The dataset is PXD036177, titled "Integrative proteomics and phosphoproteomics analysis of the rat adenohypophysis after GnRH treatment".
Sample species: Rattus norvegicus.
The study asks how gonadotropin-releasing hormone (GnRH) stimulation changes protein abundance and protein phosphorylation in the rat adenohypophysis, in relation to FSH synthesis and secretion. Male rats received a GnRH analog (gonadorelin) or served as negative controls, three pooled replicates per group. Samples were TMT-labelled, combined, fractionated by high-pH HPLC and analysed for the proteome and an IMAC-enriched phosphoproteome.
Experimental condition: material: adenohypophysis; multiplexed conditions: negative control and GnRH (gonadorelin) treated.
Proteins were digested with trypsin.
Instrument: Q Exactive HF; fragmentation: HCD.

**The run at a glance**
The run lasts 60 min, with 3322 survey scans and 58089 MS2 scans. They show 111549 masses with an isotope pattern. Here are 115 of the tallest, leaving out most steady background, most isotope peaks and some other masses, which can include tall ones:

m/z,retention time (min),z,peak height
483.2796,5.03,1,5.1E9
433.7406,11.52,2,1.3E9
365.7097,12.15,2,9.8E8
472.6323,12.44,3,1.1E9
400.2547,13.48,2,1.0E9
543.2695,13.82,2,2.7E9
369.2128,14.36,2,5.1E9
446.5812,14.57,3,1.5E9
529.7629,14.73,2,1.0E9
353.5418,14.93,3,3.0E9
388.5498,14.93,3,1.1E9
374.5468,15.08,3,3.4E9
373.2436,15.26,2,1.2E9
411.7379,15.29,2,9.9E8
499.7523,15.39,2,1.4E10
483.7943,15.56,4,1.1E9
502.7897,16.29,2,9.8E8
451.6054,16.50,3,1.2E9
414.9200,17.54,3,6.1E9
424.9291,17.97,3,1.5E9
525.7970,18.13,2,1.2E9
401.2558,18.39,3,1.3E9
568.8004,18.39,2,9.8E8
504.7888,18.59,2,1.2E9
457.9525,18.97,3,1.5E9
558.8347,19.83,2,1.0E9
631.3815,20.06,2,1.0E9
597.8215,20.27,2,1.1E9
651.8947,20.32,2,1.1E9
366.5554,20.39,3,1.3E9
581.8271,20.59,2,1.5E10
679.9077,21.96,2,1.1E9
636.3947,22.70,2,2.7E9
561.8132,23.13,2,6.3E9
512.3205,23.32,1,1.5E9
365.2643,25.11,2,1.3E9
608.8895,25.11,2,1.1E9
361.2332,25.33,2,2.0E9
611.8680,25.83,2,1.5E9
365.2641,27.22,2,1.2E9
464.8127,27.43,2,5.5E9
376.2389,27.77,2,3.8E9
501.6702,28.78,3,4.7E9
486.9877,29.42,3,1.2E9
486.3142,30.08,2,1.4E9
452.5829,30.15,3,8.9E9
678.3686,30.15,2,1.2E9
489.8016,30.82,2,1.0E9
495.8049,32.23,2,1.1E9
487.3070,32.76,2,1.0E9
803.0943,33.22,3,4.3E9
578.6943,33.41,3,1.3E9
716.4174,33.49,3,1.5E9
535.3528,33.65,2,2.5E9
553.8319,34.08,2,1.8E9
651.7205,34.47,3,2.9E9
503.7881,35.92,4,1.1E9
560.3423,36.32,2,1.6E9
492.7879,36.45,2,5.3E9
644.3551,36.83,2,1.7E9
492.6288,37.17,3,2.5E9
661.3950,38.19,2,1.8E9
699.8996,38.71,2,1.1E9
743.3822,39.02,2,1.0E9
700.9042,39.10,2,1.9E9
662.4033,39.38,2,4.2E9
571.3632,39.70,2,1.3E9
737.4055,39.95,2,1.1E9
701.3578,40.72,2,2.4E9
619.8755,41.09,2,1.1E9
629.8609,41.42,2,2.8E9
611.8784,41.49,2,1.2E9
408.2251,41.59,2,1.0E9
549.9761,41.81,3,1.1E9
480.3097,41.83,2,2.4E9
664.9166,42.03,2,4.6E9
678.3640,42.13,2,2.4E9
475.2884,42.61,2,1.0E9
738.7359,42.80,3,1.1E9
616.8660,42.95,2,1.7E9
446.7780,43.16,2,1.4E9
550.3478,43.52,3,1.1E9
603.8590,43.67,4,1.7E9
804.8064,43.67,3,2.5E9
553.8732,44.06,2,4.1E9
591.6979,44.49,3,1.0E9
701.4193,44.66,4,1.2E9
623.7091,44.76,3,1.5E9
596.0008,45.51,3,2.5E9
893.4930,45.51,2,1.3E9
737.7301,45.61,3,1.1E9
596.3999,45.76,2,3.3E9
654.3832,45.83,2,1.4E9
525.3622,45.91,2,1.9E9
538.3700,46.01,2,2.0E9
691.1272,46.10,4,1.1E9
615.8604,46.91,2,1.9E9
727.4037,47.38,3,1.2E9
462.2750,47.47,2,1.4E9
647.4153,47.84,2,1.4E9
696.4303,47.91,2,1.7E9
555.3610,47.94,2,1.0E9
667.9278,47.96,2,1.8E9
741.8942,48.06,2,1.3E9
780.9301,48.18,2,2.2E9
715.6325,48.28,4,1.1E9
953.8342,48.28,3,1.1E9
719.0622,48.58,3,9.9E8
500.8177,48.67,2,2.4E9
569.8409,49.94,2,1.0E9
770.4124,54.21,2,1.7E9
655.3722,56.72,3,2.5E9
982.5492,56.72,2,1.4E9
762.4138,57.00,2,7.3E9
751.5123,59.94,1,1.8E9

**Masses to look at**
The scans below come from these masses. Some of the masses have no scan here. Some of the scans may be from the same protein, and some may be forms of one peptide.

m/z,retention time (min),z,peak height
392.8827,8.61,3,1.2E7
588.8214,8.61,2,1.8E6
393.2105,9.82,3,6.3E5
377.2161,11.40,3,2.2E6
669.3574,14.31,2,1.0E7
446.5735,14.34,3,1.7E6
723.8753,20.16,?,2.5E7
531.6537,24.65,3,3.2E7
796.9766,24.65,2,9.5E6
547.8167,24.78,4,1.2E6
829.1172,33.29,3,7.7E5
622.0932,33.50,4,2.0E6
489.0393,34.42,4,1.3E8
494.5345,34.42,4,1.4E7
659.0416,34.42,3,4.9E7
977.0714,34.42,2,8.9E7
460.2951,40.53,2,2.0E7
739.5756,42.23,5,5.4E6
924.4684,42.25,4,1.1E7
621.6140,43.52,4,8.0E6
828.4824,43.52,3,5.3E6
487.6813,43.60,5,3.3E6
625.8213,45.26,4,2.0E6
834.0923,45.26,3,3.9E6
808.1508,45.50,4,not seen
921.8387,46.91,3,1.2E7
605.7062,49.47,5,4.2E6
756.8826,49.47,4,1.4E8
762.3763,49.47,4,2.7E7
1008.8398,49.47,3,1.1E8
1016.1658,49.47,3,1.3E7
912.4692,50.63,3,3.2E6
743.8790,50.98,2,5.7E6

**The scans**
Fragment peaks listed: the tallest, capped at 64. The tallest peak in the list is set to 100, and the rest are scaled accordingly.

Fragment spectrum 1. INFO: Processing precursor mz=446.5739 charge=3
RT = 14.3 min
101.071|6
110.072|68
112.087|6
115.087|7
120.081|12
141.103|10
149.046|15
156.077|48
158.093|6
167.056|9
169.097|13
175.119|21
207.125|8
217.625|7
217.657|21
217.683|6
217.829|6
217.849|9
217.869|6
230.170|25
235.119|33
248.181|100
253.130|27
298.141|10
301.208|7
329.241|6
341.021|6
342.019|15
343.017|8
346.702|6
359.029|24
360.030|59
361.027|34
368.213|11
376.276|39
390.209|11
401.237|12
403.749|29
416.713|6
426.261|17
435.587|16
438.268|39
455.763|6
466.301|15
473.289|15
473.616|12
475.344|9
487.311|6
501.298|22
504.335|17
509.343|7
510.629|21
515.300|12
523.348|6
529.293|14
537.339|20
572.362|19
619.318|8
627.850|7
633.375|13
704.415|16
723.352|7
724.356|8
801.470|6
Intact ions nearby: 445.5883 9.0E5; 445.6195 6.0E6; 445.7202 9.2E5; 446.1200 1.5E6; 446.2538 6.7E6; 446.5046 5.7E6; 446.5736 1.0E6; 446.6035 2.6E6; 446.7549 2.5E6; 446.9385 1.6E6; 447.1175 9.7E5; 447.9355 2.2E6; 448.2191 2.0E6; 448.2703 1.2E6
Candidates: {"(tmt)-VSGVM(ox)TQGASR": 0.90}
Fragment annotation: imm Q at 101.07; imm R-NH3 at 112.09; y1-NH3 at 158.09; y1 at 175.12; tag ion at 230.17; b1 at 329.24; y4 at 390.21; b3 at 473.29; b4 at 572.36; y6 at 619.32
Probably mixed in: (tmt)-AHVPAEQK(tmt), 3+, precursor 446.60. Ions: y1 at 376.28; b2 at 438.27; y2 at 504.34; b3 at 537.34; y3 at 633.38; y4 at 704.42; y5 at 801.47

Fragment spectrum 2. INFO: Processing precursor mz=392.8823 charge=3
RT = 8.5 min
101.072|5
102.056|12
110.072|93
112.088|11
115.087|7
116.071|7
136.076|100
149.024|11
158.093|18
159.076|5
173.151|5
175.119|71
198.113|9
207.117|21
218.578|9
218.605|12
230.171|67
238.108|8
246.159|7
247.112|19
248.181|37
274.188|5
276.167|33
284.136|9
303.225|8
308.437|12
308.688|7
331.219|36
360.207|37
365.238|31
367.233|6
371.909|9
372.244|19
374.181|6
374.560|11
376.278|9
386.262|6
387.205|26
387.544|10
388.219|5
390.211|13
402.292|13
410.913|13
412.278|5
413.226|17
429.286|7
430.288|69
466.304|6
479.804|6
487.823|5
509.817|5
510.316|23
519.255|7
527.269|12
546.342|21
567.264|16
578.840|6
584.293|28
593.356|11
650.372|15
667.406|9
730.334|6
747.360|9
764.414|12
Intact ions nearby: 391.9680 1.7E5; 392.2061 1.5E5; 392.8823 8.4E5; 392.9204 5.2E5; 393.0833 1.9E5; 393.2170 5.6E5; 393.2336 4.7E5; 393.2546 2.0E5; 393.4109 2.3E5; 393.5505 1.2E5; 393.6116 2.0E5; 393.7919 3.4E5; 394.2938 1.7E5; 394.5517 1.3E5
Candidates: {"(tmt)-TVYGNHTR": 0.99}
Fragment annotation: imm H at 110.07; imm R-NH3 at 112.09; imm Y at 136.08; y1-NH3 at 158.09; y1 at 175.12; y3-H2O++ at 198.11; y3++ at 207.12; tag ion at 230.17; y2 at 276.17; y5-NH3++ at 284.14; a1 at 303.23; b1 at 331.22; y6++ at 374.18; prec-NH3+++ at 387.21; a2 at 402.29; b2-H2O at 412.28; y3 at 413.23; b2 at 430.29; y4 at 527.27; y5-NH3 at 567.26; y5 at 584.29; b3 at 593.36; b4 at 650.37; y6-NH3 at 730.33; y6 at 747.36; b5 at 764.41

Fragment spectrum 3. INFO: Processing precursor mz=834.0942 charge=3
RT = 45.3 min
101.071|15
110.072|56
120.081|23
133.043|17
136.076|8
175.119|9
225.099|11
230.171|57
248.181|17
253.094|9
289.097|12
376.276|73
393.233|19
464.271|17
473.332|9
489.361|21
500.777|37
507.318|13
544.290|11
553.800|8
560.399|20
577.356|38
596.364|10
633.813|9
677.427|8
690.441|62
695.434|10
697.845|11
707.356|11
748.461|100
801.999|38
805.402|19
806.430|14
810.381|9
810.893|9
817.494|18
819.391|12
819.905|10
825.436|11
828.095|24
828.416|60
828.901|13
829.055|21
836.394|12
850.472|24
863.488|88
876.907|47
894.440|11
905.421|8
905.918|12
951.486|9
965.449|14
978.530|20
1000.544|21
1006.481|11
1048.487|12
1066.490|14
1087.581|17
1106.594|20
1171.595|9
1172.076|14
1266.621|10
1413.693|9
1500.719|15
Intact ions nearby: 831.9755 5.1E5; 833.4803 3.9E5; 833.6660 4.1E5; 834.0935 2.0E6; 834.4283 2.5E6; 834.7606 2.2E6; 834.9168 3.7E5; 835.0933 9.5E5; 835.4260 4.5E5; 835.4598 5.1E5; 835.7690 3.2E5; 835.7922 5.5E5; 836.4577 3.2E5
Candidates: {"(tmt)-YALIC(cam)QQC(cam)FSHN(deam)GMALK(tmt)": 0.99}
Fragment annotation: imm Q at 101.07; imm H at 110.07; imm F at 120.08; imm C(cam) at 133.04; imm Y at 136.08; internal SH at 225.10; tag ion at 230.17; internal HN(deam) at 253.09; internal C(cam)Q at 289.10; y1 at 376.28; b1 at 393.23; b2 at 464.27; y2 at 489.36; y7++ at 500.78; y8++ at 544.29; y3 at 560.40; b3 at 577.36; b4 at 690.44; y10++ at 697.85; y5 at 748.46; b11-H2O++ at 810.38; b11++ at 819.39; prec-H2O+++ at 828.10; prec-NH3+++ at 828.42; b5 at 850.47; y6 at 863.49; b12++ at 876.91; b13++ at 905.42; y13++ at 905.92; b6 at 978.53; y7 at 1000.54; y8 at 1087.58; b7 at 1106.59; b8 at 1266.62; b9 at 1413.69; b10 at 1500.72

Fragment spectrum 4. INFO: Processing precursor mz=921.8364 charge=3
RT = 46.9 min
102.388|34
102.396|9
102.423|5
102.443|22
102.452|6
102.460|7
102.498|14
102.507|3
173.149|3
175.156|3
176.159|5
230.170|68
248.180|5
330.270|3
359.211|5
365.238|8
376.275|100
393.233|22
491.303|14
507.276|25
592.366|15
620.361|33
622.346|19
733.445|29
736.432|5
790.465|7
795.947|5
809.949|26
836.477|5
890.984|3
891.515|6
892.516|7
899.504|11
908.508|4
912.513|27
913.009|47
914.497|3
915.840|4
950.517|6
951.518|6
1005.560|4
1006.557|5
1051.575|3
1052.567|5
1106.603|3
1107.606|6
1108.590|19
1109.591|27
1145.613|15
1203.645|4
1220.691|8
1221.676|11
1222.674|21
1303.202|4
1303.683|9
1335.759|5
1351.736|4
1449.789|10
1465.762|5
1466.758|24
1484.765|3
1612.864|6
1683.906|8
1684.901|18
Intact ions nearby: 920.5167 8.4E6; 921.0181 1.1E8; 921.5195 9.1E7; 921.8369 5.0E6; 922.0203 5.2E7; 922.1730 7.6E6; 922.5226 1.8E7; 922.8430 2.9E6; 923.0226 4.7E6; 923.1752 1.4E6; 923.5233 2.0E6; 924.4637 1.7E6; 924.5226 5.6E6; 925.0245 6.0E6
Candidates: {"(tmt)-ETSYGLSFFK(tmt)PQPGNFEK(tmt)": 0.60, "something else": 0.40}
Fragment annotation: tag ion at 230.17; b1 at 359.21; y1 at 376.28; b10++ at 809.95; prec-H2O+++ at 915.84; y8 at 1145.61
Probably mixed in: (tmt)-YNILGTNTIMDK(tmt), 2+, precursor 921.02. Ions: y2 at 491.30; b2 at 507.28; b3 at 620.36; y3 at 622.35; b4 at 733.45; b5 at 790.47; y5 at 836.48; b6 at 891.52; y6 at 950.52; b7 at 1005.56; b8 at 1106.60; y8 at 1108.59; y9 at 1221.68; b11 at 1465.76

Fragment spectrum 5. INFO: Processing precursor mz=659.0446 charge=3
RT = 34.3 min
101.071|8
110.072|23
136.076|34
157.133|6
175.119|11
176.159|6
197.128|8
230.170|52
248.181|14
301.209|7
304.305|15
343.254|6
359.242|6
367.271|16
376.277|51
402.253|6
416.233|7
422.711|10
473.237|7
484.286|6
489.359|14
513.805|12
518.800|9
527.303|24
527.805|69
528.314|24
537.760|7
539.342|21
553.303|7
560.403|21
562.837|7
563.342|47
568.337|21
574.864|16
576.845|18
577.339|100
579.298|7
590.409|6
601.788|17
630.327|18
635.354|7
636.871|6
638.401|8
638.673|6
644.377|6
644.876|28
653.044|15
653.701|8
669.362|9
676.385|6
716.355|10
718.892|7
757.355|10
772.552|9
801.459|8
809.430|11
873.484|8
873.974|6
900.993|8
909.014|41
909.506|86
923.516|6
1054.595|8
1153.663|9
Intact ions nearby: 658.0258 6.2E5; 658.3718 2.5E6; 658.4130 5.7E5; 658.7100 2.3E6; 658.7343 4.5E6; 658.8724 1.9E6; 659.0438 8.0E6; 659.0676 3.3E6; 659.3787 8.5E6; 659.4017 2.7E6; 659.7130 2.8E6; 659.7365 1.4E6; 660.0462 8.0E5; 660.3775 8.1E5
Candidates: no reliable match

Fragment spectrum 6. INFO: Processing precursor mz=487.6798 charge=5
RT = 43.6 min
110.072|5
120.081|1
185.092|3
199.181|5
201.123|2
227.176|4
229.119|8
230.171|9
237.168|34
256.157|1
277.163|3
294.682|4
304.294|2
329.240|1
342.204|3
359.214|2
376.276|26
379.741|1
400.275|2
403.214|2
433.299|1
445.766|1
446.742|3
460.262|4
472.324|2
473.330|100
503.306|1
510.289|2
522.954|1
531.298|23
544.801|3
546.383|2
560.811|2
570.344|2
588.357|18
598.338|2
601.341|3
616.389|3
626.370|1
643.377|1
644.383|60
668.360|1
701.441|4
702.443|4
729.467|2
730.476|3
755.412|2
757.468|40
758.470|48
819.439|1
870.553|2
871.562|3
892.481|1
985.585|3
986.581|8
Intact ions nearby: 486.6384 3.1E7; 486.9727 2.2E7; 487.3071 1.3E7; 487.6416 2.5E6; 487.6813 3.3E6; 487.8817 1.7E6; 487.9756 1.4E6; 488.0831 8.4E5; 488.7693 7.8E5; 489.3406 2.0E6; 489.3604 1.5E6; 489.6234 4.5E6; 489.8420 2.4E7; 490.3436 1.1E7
Candidates: {"(tmt)-VAPEEHPVLLTEAPLNPK(tmt) and a sodium ion in place of a proton (+21.982 Da), position not fixed by the fragments": 0.90}
Fragment annotation: imm H at 110.07; tag ion at 230.17; y2++ at 237.17; b1 at 329.24; y1 at 376.28; b2 at 400.28; b6++ at 446.74; y2 at 473.33; y7++ at 510.29; b8++ at 544.80; y8++ at 560.81; y3-NH3 at 570.34; b9++ at 601.34; b4 at 626.37; b5 at 755.41; b13++ at 819.44; b6 at 892.48

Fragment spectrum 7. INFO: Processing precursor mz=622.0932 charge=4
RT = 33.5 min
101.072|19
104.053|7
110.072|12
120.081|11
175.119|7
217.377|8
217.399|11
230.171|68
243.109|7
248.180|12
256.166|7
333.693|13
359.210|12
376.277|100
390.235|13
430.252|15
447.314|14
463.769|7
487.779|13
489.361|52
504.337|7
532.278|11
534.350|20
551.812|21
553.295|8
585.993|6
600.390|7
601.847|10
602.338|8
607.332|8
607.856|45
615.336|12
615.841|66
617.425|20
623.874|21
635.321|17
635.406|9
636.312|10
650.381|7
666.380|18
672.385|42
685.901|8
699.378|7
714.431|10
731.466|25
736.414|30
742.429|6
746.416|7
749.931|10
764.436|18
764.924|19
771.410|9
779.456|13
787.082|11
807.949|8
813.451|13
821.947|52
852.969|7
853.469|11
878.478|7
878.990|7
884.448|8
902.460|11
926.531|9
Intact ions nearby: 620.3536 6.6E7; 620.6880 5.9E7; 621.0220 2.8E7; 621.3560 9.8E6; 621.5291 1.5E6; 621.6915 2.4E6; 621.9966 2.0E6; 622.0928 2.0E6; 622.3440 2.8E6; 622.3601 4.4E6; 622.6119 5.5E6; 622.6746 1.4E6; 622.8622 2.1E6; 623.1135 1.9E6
Candidates: {"(tmt)-EFEPPSAGAAATAK(tmt)PGQEIR": 0.90}
Fragment annotation: imm Q at 101.07; imm F at 120.08; y1 at 175.12; tag ion at 230.17; b1 at 359.21; a3 at 607.33; b3 at 635.32; y10++ at 650.38; y11++ at 685.90; y6 at 699.38; y13++ at 749.93

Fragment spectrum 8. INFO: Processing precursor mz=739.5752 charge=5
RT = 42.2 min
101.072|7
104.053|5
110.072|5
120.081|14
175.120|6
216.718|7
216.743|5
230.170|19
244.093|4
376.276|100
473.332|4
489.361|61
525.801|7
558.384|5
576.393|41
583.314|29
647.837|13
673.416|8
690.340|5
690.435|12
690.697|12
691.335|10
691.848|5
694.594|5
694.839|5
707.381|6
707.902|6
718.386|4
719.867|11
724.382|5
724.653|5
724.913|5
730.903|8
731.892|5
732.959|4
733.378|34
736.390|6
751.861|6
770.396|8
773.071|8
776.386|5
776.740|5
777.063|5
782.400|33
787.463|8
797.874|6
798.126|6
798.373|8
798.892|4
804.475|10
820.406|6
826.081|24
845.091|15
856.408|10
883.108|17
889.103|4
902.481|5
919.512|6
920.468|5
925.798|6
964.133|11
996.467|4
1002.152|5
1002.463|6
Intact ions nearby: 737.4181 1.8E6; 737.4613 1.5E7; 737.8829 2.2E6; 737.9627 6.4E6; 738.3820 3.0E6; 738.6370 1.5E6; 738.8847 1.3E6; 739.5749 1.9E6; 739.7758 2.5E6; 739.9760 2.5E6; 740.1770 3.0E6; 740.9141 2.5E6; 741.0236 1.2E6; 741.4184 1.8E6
Candidates: {"(tmt)-RFEFIQDESGTGDK(tmt)EFMGNQDNNSLK(tmt)": 0.99}
Fragment annotation: imm Q at 101.07; imm M at 104.05; imm F at 120.08; tag ion at 230.17; internal QD at 244.09; y1 at 376.28; y2 at 489.36; b6++ at 525.80; y3-H2O at 558.38; y3 at 576.39; b7++ at 583.31; b8++ at 647.84; y4-NH3 at 673.42; y4 at 690.44; b10++ at 719.87; b15+++ at 733.38; b11++ at 770.40; b16+++ at 782.40; y5-NH3 at 787.46; b12++ at 798.89; y5 at 804.48; b17+++ at 826.08; b18+++ at 845.09; b13++ at 856.41; b19+++ at 883.11; y6-NH3 at 902.48; y6 at 919.51; b20+++ at 925.80; b21+++ at 964.13; b22+++ at 1002.15

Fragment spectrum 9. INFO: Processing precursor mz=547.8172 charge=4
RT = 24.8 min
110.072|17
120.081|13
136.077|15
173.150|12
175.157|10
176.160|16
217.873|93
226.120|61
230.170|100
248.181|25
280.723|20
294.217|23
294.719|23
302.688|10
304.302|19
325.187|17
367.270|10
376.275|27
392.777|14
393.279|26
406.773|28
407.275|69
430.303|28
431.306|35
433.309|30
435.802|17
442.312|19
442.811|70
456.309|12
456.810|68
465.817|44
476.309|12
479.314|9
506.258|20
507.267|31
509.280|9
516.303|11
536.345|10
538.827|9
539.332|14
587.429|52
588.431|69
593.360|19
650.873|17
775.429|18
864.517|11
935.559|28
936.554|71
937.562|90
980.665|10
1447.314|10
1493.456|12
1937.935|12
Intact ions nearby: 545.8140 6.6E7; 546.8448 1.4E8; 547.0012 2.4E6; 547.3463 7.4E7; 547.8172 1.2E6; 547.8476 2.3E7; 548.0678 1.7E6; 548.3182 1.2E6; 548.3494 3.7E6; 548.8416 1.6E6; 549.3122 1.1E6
Candidates: {"(tmt)-VFQGNLDNNSHK(tmt)K(tmt)": 0.90}
Fragment annotation: imm H at 110.07; imm F at 120.08; tag ion at 230.17; y2++ at 367.27; y1 at 376.28; y3++ at 435.80; b2 at 476.31; y4++ at 479.31; y5++ at 536.35; y6++ at 593.36; y7++ at 650.87; b5 at 775.43

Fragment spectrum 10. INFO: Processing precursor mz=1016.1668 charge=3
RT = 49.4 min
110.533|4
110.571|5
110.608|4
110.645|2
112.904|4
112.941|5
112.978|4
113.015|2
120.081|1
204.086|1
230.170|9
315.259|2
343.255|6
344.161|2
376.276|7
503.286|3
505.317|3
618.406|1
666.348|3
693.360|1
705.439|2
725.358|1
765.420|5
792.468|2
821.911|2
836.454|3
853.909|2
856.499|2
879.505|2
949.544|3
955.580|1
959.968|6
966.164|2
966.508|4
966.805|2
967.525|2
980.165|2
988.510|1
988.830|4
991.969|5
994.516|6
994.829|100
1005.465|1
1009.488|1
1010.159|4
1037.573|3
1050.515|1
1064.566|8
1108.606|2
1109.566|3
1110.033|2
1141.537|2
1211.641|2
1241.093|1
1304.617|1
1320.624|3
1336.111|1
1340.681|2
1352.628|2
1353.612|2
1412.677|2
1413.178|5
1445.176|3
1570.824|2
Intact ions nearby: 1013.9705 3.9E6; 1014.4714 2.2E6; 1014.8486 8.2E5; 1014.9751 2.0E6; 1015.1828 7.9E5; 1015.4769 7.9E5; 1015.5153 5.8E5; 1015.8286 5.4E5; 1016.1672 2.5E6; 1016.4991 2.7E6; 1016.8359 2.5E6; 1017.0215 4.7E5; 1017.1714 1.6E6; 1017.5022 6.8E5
Candidates: {"(tmt)-LC(cam)YVALDFEQEM(ox)ATAASSSSLEK(tmt) + a sodium ion in place of a proton (+21.982 Da) (site open)": 0.90}
Fragment annotation: imm F at 120.08; tag ion at 230.17; a1 at 315.26; b1 at 343.26; y1 at 376.28; b2 at 503.29; y2 at 505.32; y3 at 618.41; b3 at 666.35; y4 at 705.44; b4 at 765.42; y5 at 792.47; y14-CH4SO++ at 821.91; b5 at 836.45; y14++ at 853.91; y6 at 879.51; b6 at 949.54; y16-CH4SO++ at 959.97; y16++ at 991.97; prec-CH4SO+++ at 994.83; prec-H2O+++ at 1010.16; y8 at 1037.57; b7 at 1064.57; y9 at 1108.61; y19++ at 1141.54; b8 at 1211.64; y22-CH4SO++ at 1320.62; b9 at 1340.68; y22++ at 1352.63

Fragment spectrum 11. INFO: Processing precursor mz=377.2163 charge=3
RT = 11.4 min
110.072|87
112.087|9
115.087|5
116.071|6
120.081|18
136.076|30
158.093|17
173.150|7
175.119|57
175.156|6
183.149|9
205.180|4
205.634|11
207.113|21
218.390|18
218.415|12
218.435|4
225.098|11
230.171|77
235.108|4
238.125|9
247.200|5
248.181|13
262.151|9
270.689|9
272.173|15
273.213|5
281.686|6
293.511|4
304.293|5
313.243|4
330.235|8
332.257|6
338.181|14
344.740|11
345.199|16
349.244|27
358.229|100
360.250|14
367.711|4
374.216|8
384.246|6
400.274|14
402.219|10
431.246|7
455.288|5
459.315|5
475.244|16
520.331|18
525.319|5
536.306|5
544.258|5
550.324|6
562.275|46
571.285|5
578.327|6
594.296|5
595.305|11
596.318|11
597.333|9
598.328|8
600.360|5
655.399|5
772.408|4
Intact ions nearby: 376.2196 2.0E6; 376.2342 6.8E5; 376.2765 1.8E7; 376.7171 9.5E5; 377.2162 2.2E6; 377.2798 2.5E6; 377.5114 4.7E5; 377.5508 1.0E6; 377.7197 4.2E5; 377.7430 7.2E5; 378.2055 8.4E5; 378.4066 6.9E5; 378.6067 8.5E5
Candidates: {"(tmt)-QPISHYR": 0.99}
Fragment annotation: imm H at 110.07; imm R-NH3 at 112.09; imm Y at 136.08; y1-NH3 at 158.09; y1 at 175.12; internal SH at 225.10; tag ion at 230.17; y3++ at 238.13; a1 at 330.24; y2 at 338.18; b1 at 358.23; y3 at 475.24; y4-H2O at 544.26; y4 at 562.28; b4 at 655.40; y6 at 772.41

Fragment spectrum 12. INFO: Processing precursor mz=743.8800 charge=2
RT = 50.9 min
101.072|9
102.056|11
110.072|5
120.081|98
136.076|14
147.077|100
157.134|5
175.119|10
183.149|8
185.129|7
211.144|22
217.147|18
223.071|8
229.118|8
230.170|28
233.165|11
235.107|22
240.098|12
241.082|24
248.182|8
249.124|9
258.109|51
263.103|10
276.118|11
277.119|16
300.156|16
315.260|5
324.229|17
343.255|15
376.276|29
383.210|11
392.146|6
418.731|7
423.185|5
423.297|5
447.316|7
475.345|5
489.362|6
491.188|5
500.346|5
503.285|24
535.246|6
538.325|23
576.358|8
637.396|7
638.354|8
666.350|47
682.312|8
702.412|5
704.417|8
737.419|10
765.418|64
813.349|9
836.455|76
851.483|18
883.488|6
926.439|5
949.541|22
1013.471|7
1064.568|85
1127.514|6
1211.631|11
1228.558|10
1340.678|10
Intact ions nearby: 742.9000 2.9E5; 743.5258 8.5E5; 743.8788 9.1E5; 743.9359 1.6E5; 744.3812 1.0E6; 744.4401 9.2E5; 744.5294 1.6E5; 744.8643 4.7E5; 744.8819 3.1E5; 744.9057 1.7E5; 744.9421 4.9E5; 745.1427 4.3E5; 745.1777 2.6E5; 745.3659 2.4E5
Relative to scan 10, this peptide measures about 1559.73 Da lighter. Shared peaks include that scan's b2, b3, b4, b5, b6, b7, b8 and b9.
Candidates: {"(tmt)-LC(cam)YVALDFEQ": 0.99}
Fragment annotation: imm Q at 101.07; imm E at 102.06; imm F at 120.08; imm Y at 136.08; y1 at 147.08; internal AL-CO at 157.13; internal AL at 185.13; internal LD at 229.12; tag ion at 230.17; internal DF-CO at 235.11; internal FE-CO at 249.12; y2-H2O at 258.11; internal DF at 263.10; y2 at 276.12; internal FE at 277.12; internal ALD at 300.16; a1 at 315.26; b1 at 343.26; internal DFE at 392.15; y3 at 423.19; b2 at 503.29; a3 at 638.35; b3 at 666.35; a4 at 737.42; b4 at 765.42; b5 at 836.46; b6 at 949.54; b7 at 1064.57; b8 at 1211.63; b9 at 1340.68

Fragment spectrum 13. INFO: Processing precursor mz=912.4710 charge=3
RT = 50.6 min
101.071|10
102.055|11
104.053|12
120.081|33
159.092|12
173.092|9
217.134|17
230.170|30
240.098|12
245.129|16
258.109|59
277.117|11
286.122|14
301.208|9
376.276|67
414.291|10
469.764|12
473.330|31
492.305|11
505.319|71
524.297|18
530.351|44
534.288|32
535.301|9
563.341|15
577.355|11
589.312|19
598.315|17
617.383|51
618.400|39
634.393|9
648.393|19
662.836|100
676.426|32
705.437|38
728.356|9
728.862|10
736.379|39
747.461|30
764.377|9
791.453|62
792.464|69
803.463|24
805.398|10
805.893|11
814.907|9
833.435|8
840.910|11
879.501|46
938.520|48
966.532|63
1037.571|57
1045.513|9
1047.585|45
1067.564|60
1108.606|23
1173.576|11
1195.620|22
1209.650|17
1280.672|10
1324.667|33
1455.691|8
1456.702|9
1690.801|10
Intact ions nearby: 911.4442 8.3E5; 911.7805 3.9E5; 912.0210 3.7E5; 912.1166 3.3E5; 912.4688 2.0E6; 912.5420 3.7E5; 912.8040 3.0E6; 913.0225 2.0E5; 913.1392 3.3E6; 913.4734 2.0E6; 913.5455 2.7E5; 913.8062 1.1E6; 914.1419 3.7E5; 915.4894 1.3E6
Compared with scan 10, the neutral mass is about 311.09 Da lighter. Shared peaks include scan 10's y1, y2, y3, y4, y5, y6, y8 and y9.
Candidates: {"(tmt)-YVALDFEQEMATAASSSSLEK(tmt)": 0.99}
Fragment annotation: imm Q at 101.07; imm E at 102.06; imm M at 104.05; imm F at 120.08; internal AT at 173.09; tag ion at 230.17; internal EQ-H2O at 240.10; internal EQ at 258.11; internal FE at 277.12; y1 at 376.28; b2 at 492.31; y2 at 505.32; b3 at 563.34; y3 at 618.40; b4 at 676.43; y4 at 705.44; b5 at 791.45; y5 at 792.46; y6 at 879.50; b6 at 938.52; y7 at 966.53; y8 at 1037.57; b7 at 1067.56; y9 at 1108.61; b8 at 1195.62; y10 at 1209.65; b9 at 1324.67

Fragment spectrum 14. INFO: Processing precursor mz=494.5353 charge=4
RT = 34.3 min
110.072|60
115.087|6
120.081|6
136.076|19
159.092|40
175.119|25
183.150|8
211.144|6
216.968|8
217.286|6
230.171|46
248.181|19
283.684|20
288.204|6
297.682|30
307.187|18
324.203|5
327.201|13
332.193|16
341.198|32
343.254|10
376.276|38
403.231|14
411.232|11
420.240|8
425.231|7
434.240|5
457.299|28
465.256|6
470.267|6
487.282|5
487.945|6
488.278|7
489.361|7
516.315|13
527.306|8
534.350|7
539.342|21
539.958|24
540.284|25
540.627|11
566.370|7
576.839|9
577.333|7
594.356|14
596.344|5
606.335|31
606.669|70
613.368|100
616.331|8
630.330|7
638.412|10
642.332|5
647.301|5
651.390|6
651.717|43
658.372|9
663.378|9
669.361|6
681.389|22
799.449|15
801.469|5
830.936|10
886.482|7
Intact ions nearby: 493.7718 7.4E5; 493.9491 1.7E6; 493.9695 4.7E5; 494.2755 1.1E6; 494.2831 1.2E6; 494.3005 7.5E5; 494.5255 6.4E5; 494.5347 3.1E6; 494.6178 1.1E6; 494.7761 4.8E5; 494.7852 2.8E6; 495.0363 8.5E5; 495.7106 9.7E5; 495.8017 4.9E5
Candidates: none found

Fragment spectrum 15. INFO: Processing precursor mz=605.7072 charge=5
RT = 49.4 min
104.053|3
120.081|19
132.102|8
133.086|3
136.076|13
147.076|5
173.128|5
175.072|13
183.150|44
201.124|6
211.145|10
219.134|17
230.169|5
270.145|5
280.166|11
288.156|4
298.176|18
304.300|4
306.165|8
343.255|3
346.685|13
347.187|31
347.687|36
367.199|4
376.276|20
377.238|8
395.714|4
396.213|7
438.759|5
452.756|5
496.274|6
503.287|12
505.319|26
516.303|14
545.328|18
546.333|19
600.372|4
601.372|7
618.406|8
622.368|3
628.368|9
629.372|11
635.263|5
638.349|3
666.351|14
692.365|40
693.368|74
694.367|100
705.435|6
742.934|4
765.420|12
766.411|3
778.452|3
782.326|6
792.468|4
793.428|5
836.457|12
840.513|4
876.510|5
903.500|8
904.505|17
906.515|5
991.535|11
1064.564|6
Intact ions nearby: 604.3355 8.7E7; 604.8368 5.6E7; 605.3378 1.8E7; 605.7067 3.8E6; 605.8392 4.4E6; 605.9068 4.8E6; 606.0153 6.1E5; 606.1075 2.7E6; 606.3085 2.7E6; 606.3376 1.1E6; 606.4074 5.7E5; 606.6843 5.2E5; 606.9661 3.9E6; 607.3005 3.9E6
Against scan 10, this peptide measures about 21.98 Da lighter. Shared peaks include scan 10's b4, b5, b7, y1, y2, y3, y4 and y5.
Candidates: {"(tmt)-LC(cam)YVALDFEQEM(ox)ATAASSSSLEK(tmt)": 0.99}
Fragment annotation: imm M at 104.05; imm F at 120.08; imm Y at 136.08; tag ion at 230.17; internal SSL-H2O at 270.15; internal SSL at 288.16; b1 at 343.26; y1 at 376.28; b2 at 503.29; y2 at 505.32; y3-NH3 at 601.37; y3 at 618.41; a3 at 638.35; b3 at 666.35; y4 at 705.44; b4 at 765.42; y5 at 792.47; b5 at 836.46; b7 at 1064.56

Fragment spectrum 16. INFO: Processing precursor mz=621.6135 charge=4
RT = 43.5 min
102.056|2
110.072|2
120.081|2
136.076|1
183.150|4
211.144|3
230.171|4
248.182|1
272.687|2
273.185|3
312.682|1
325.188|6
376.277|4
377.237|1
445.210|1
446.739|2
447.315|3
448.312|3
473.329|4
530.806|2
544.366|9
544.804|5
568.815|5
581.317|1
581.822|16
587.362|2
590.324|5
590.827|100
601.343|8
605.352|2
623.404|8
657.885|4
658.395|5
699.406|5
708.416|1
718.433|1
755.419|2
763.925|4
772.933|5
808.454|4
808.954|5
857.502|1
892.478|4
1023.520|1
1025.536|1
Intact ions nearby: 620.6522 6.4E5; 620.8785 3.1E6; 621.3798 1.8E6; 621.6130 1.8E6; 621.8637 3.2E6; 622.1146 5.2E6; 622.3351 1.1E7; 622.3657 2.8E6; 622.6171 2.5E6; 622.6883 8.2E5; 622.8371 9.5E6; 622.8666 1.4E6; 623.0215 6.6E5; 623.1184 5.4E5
Compared with scan 6, this peptide measures about 49.06 Da heavier. Recurring here: that scan's b5, b6, b6++, b8++ and b9++.
Candidates: {"(tmt)-VAPEEHPVLLTEAPLNPK(tmt)A": 0.99}
Fragment annotation: imm E at 102.06; imm H at 110.07; tag ion at 230.17; y3++ at 272.69; internal PLN at 325.19; b6++ at 446.74; y2 at 447.32; y3 at 544.37; b8++ at 544.80; b9++ at 601.34; b10++ at 657.89; b11-H2O++ at 699.41; b11++ at 708.42; b5 at 755.42; b12-H2O++ at 763.93; b12++ at 772.93; b13++ at 808.45; b13++ isotope at 808.95; b6 at 892.48

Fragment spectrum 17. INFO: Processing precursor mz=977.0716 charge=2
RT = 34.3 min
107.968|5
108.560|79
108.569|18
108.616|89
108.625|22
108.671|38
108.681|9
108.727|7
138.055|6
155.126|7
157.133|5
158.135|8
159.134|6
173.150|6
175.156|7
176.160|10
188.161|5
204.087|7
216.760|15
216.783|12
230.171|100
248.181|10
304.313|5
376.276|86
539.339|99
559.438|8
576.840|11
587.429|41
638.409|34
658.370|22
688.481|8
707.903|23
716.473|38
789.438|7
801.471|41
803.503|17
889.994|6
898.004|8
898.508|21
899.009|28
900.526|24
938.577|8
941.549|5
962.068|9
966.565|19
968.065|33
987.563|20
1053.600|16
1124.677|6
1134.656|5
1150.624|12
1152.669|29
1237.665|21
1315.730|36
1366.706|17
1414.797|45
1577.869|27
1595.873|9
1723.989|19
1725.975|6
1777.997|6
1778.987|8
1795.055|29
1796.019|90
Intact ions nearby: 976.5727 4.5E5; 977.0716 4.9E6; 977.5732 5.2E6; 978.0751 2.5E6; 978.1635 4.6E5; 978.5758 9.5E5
Candidates: {"(tmt)-K(tmt)ESYSVYVYK(tmt)": 0.99}
Fragment annotation: tag ion at 230.17; y1 at 376.28; y2 at 539.34; a1 at 559.44; b6++ at 576.84; b1 at 587.43; y3 at 638.41; b7++ at 658.37; a2 at 688.48; b8++ at 707.90; b2 at 716.47; b9++ at 789.44; y4 at 801.47; b3 at 803.50; a4 at 938.58; b4 at 966.57; prec-H2O++ at 968.07; y6 at 987.56; b5 at 1053.60; a6 at 1124.68; b6-H2O at 1134.66; y7 at 1150.62; b6 at 1152.67; y8 at 1237.67; b7 at 1315.73; y9 at 1366.71; b8 at 1414.80; b9 at 1577.87

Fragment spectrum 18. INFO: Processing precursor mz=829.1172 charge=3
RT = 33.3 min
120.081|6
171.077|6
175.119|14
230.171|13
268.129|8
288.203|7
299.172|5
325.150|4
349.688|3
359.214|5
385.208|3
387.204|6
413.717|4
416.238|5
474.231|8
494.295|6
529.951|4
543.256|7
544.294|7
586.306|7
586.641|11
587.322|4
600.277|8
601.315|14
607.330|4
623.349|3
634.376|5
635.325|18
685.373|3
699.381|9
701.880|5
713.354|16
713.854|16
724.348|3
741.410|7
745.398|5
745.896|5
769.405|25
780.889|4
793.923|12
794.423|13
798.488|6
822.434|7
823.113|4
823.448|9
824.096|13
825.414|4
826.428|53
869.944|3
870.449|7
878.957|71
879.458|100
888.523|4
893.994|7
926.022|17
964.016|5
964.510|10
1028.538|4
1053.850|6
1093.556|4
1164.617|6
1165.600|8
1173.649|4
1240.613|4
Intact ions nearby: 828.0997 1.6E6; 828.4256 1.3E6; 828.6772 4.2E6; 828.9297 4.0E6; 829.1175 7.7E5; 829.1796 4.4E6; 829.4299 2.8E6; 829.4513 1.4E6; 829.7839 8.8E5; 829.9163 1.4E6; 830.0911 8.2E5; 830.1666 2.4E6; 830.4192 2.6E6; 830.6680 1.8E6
Same neutral mass as scan 7, at another charge and at about the same time. Recurring here: that scan's b1, b3, y1 and y6.
Candidates: {"(tmt)-EFEPPSAGAAATAK(tmt)PGQEIR": 0.90}
Fragment annotation: imm F at 120.08; y1 at 175.12; tag ion at 230.17; y2 at 288.20; b1 at 359.21; a3 at 607.33; b3 at 635.33; y6 at 699.38; prec-H2O+++ at 823.11; prec-NH3+++ at 823.45; b14++ at 893.99; y17++ at 926.02

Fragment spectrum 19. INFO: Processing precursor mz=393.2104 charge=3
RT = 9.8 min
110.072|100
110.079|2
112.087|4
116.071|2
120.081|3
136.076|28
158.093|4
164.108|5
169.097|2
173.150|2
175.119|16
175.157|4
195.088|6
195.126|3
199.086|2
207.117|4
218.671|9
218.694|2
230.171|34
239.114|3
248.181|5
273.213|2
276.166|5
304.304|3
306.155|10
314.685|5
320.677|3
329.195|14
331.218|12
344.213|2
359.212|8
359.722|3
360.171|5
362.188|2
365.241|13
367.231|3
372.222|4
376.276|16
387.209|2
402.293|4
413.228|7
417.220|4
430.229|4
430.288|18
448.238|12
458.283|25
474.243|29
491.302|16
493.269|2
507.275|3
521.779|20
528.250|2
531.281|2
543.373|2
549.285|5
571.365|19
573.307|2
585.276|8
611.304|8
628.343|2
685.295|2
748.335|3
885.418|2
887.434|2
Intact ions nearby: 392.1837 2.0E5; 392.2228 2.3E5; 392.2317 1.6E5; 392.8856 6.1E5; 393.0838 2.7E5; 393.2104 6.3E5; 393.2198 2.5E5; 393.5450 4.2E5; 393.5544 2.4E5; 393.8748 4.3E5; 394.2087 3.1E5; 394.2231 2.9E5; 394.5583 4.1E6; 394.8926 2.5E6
Against scan 2, the neutral mass is about 0.98 Da heavier. Recurring here: scan 2's b1, b2, y1, y2, y3 and y3++. Moved by the same mass: that scan's y4 to 528.25, y5 to 585.28, y6 to 748.34.
Candidates: {"(tmt)-TVYGN(deam)HTR": 0.99}
Fragment annotation: imm H at 110.07; imm R-NH3 at 112.09; imm Y at 136.08; y1-NH3 at 158.09; y1 at 175.12; y3++ at 207.12; tag ion at 230.17; y2 at 276.17; b1 at 331.22; prec-H2O+++ at 387.21; a2 at 402.29; y3 at 413.23; b2 at 430.29; y4 at 528.25; y5 at 585.28; y6 at 748.34; b6-NH3 at 885.42

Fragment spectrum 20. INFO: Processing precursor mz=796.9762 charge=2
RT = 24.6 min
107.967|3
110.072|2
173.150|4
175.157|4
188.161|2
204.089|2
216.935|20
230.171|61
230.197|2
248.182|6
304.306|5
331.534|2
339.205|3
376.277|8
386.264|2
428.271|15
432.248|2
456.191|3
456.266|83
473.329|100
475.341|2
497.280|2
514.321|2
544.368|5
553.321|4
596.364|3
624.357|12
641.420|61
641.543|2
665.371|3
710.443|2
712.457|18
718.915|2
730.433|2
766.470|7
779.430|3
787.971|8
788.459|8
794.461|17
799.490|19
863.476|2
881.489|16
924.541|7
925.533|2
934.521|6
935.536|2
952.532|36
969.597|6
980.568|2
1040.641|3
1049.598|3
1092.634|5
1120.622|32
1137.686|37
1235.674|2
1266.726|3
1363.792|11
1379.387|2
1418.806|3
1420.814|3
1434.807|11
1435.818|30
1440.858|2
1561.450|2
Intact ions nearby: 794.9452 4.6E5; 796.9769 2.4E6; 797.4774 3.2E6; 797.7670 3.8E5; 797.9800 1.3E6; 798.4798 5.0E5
Candidates: {"(ac)-PEPAK(tmt)SAPAPK(tmt)": 0.99}
Fragment annotation: tag ion at 230.17; y1 at 376.28; b6-H2O++ at 432.25; y2 at 473.33; y3 at 544.37; y4 at 641.42; y5 at 712.46; a5 at 766.47; prec-H2O++ at 787.97; prec-NH3++ at 788.46; b5 at 794.46; y6 at 799.49; b6 at 881.49; a7 at 924.54; b7-H2O at 934.52; b7 at 952.53; a9 at 1092.63; b9 at 1120.62

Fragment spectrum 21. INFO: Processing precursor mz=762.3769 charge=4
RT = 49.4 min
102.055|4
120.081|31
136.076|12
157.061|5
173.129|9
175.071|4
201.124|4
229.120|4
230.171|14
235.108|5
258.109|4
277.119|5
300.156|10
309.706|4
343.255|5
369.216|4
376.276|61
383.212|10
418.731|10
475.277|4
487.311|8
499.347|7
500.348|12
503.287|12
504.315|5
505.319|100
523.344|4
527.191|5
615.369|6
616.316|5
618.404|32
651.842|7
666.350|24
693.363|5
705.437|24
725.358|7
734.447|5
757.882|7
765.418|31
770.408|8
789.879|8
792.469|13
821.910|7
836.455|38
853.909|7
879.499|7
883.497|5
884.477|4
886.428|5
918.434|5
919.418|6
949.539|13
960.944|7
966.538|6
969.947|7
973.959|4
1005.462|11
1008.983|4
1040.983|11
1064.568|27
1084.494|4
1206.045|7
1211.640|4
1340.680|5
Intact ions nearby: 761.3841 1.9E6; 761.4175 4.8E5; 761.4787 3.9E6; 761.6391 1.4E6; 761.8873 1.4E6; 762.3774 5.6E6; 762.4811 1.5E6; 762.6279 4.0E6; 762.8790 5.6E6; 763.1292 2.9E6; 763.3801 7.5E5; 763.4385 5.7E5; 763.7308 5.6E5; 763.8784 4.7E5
Same neutral mass and time as scan 10, whose b8, b9, y2, y3, y4, y5, y6 and y14++ recur. So this is probably the same peptide, although on its own this scan gives no match.
Candidates: not identified

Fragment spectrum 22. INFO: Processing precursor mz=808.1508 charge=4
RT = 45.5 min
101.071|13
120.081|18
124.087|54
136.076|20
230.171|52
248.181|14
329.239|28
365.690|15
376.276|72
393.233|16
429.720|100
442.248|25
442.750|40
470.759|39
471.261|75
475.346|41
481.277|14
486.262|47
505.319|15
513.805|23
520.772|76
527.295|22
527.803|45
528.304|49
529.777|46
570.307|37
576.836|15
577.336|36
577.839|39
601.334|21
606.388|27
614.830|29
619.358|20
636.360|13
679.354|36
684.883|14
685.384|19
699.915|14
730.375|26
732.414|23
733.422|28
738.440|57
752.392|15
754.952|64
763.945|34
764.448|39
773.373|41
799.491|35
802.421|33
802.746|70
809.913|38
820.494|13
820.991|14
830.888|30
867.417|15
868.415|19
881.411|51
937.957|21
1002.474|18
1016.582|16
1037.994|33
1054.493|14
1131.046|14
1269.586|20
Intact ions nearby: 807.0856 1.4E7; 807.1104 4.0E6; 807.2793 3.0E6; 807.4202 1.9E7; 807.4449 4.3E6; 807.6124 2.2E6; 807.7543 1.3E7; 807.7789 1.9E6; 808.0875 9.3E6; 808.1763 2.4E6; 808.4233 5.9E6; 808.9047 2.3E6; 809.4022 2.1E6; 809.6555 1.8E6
Candidates: {"(tmt)-AYHEQLSVAEITSSC(cam)FEPNSQM(ox)VK(tmt)": 0.90}
Fragment annotation: imm Q at 101.07; imm F at 120.08; imm Y at 136.08; tag ion at 230.17; b4++ at 365.69; y1 at 376.28; b5++ at 429.72; y2 at 475.35; b6++ at 486.26; b7-H2O++ at 520.77; b7++ at 529.78; b8-H2O++ at 570.31; b3 at 601.33; b9++ at 614.83; b10++ at 679.35; b4 at 730.38; y4-NH3 at 733.42; b18-H2O++ at 1131.05

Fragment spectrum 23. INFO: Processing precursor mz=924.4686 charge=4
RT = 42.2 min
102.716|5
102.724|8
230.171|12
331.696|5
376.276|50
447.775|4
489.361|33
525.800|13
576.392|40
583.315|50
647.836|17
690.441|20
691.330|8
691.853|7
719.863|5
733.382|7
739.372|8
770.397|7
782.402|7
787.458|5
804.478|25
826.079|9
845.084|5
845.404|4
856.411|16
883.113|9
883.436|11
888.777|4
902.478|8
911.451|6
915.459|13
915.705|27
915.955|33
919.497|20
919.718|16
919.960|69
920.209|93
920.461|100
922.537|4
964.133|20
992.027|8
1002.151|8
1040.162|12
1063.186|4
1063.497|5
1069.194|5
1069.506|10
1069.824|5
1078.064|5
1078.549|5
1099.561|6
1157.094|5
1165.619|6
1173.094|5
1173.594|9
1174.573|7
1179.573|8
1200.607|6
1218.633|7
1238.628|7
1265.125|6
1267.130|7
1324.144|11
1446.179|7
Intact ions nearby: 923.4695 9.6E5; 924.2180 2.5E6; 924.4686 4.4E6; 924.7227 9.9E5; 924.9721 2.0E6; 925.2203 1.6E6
Candidates: {"(tmt)-RFEFIQDESGTGDK(tmt)EFMGNQDNNSLK(tmt) at M+1": 0.99}
Fragment annotation: tag ion at 230.17; b3++ at 331.70; y1 at 376.28; y2 at 489.36; b6++ at 525.80; y3 at 576.39; b7++ at 583.32; b8++ at 647.84; y4 at 690.44; b10++ at 719.86; b15+++ at 733.38; b11++ at 770.40; b16+++ at 782.40; y5-NH3 at 787.46; y5 at 804.48; b17+++ at 826.08; b18+++ at 845.08; b13++ at 856.41; b19+++ at 883.11; y6-NH3 at 902.48; y6 at 919.50; prec-H2O++++ at 919.72; prec-NH3++++ at 919.96; prec-NH3++++ isotope at 920.21; prec-NH3++++ 2nd isotope at 920.46; b5 at 922.54; b21+++ at 964.13; y13++ at 992.03; b22+++ at 1002.15; b23+++ at 1040.16; y15++ at 1078.06; b15++ at 1099.56; y17++ at 1157.09; b7 at 1165.62; b16++ at 1173.09; b16++ isotope at 1173.59; y18++ at 1200.61; y9 at 1218.63; b17++ at 1238.63; y19++ at 1265.13; b18++ at 1267.13; b19++ at 1324.14

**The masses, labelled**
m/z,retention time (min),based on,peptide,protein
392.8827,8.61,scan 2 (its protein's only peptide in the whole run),(tmt)-TVYGNHTR,Acss2 (rests on one peptide)
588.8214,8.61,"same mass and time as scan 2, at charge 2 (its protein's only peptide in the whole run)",(tmt)-TVYGNHTR,Acss2 (rests on one peptide)
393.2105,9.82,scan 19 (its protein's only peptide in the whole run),(tmt)-TVYGN(deam)HTR,Acss2 (rests on one peptide)
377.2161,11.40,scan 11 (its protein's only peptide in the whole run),(tmt)-QPISHYR,Bex1 (rests on one peptide)
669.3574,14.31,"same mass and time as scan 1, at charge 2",(tmt)-VSGVM(ox)TQGASR,Mfge8
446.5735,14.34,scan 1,(tmt)-VSGVM(ox)TQGASR,Mfge8
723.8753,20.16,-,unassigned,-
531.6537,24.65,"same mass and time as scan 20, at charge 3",(ac)-PEPAK(tmt)SAPAPK(tmt),a variant or close relative of Histone H2B type 1 (Q00715)
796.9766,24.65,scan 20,(ac)-PEPAK(tmt)SAPAPK(tmt),a variant or close relative of Histone H2B type 1 (Q00715)
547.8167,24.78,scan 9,(tmt)-VFQGNLDNNSHK(tmt)K(tmt),Mfge8
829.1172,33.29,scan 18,(tmt)-EFEPPSAGAAATAK(tmt)PGQEIR,Lnpk
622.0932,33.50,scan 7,(tmt)-EFEPPSAGAAATAK(tmt)PGQEIR,Lnpk
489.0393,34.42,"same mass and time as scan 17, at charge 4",(tmt)-K(tmt)ESYSVYVYK(tmt),Histone H2B type 1 (Q00715)
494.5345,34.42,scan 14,unassigned,-
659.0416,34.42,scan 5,unassigned,-
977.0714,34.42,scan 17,(tmt)-K(tmt)ESYSVYVYK(tmt),Histone H2B type 1 (Q00715)
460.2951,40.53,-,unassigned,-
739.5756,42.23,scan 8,(tmt)-RFEFIQDESGTGDK(tmt)EFMGNQDNNSLK(tmt),Mfge8
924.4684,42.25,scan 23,(tmt)-RFEFIQDESGTGDK(tmt)EFMGNQDNNSLK(tmt) at M+1,Mfge8
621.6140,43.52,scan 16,(tmt)-VAPEEHPVLLTEAPLNPK(tmt)A,Actg1 (or a close relative)
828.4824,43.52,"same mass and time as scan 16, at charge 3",(tmt)-VAPEEHPVLLTEAPLNPK(tmt)A,Actg1 (or a close relative)
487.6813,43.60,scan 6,"(tmt)-VAPEEHPVLLTEAPLNPK(tmt) and a sodium ion in place of a proton (+21.982 Da), position not fixed by the fragments",Actg1 (or a close relative)
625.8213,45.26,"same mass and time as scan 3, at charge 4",(tmt)-YALIC(cam)QQC(cam)FSHN(deam)GMALK(tmt),Lnpk
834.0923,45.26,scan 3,(tmt)-YALIC(cam)QQC(cam)FSHN(deam)GMALK(tmt),Lnpk
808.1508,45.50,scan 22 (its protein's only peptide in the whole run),(tmt)-AYHEQLSVAEITSSC(cam)FEPNSQM(ox)VK(tmt),Tuba8 (rests on one peptide)
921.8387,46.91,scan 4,(tmt)-ETSYGLSFFK(tmt)PQPGNFEK(tmt) (uncertain),"Samm50, if the peptide is right"
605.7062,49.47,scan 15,(tmt)-LC(cam)YVALDFEQEM(ox)ATAASSSSLEK(tmt),Actg1 (or a close relative)
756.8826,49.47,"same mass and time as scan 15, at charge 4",(tmt)-LC(cam)YVALDFEQEM(ox)ATAASSSSLEK(tmt),Actg1 (or a close relative)
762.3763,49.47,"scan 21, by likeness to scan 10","(tmt)-LC(cam)YVALDFEQEM(ox)ATAASSSSLEK(tmt) plus a sodium ion in place of a proton (+21.982 Da), site not determined",Actg1 (or a close relative)
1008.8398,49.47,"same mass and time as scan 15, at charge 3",(tmt)-LC(cam)YVALDFEQEM(ox)ATAASSSSLEK(tmt),Actg1 (or a close relative)
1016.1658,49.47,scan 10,"(tmt)-LC(cam)YVALDFEQEM(ox)ATAASSSSLEK(tmt) and a sodium ion in place of a proton (+21.982 Da), position not fixed by the fragments",Actg1 (or a close relative)
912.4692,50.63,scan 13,(tmt)-YVALDFEQEMATAASSSSLEK(tmt),Actg1 (or a close relative)
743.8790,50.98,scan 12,(tmt)-LC(cam)YVALDFEQ,Actg1 (or a close relative)

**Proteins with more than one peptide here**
- Scans 1, 8, 9 and 23: 3 peptides of Lactadherin (Mfge8, P70490). These scans cover residues 179-189, 209-234 and 383-395 of its 427 residues.
- Scans 3, 7 and 18: 2 peptides of Endoplasmic reticulum junction formation protein lunapark (Lnpk, A6HMC2). These scans cover residues 148-167 and 267-283 of its 425 residues.
- Scans 6, 10, 12, 13, 15 and 16: 5 peptides of Actin, cytoplasmic 2 (Actg1, P63259). These scans cover residues 96-114 and 216-238 of its 375 residues. Each could also come from a close relative.
- Scans 17 and 20: 2 peptides of Histone H2B type 1 (Q00715) or of its close relatives.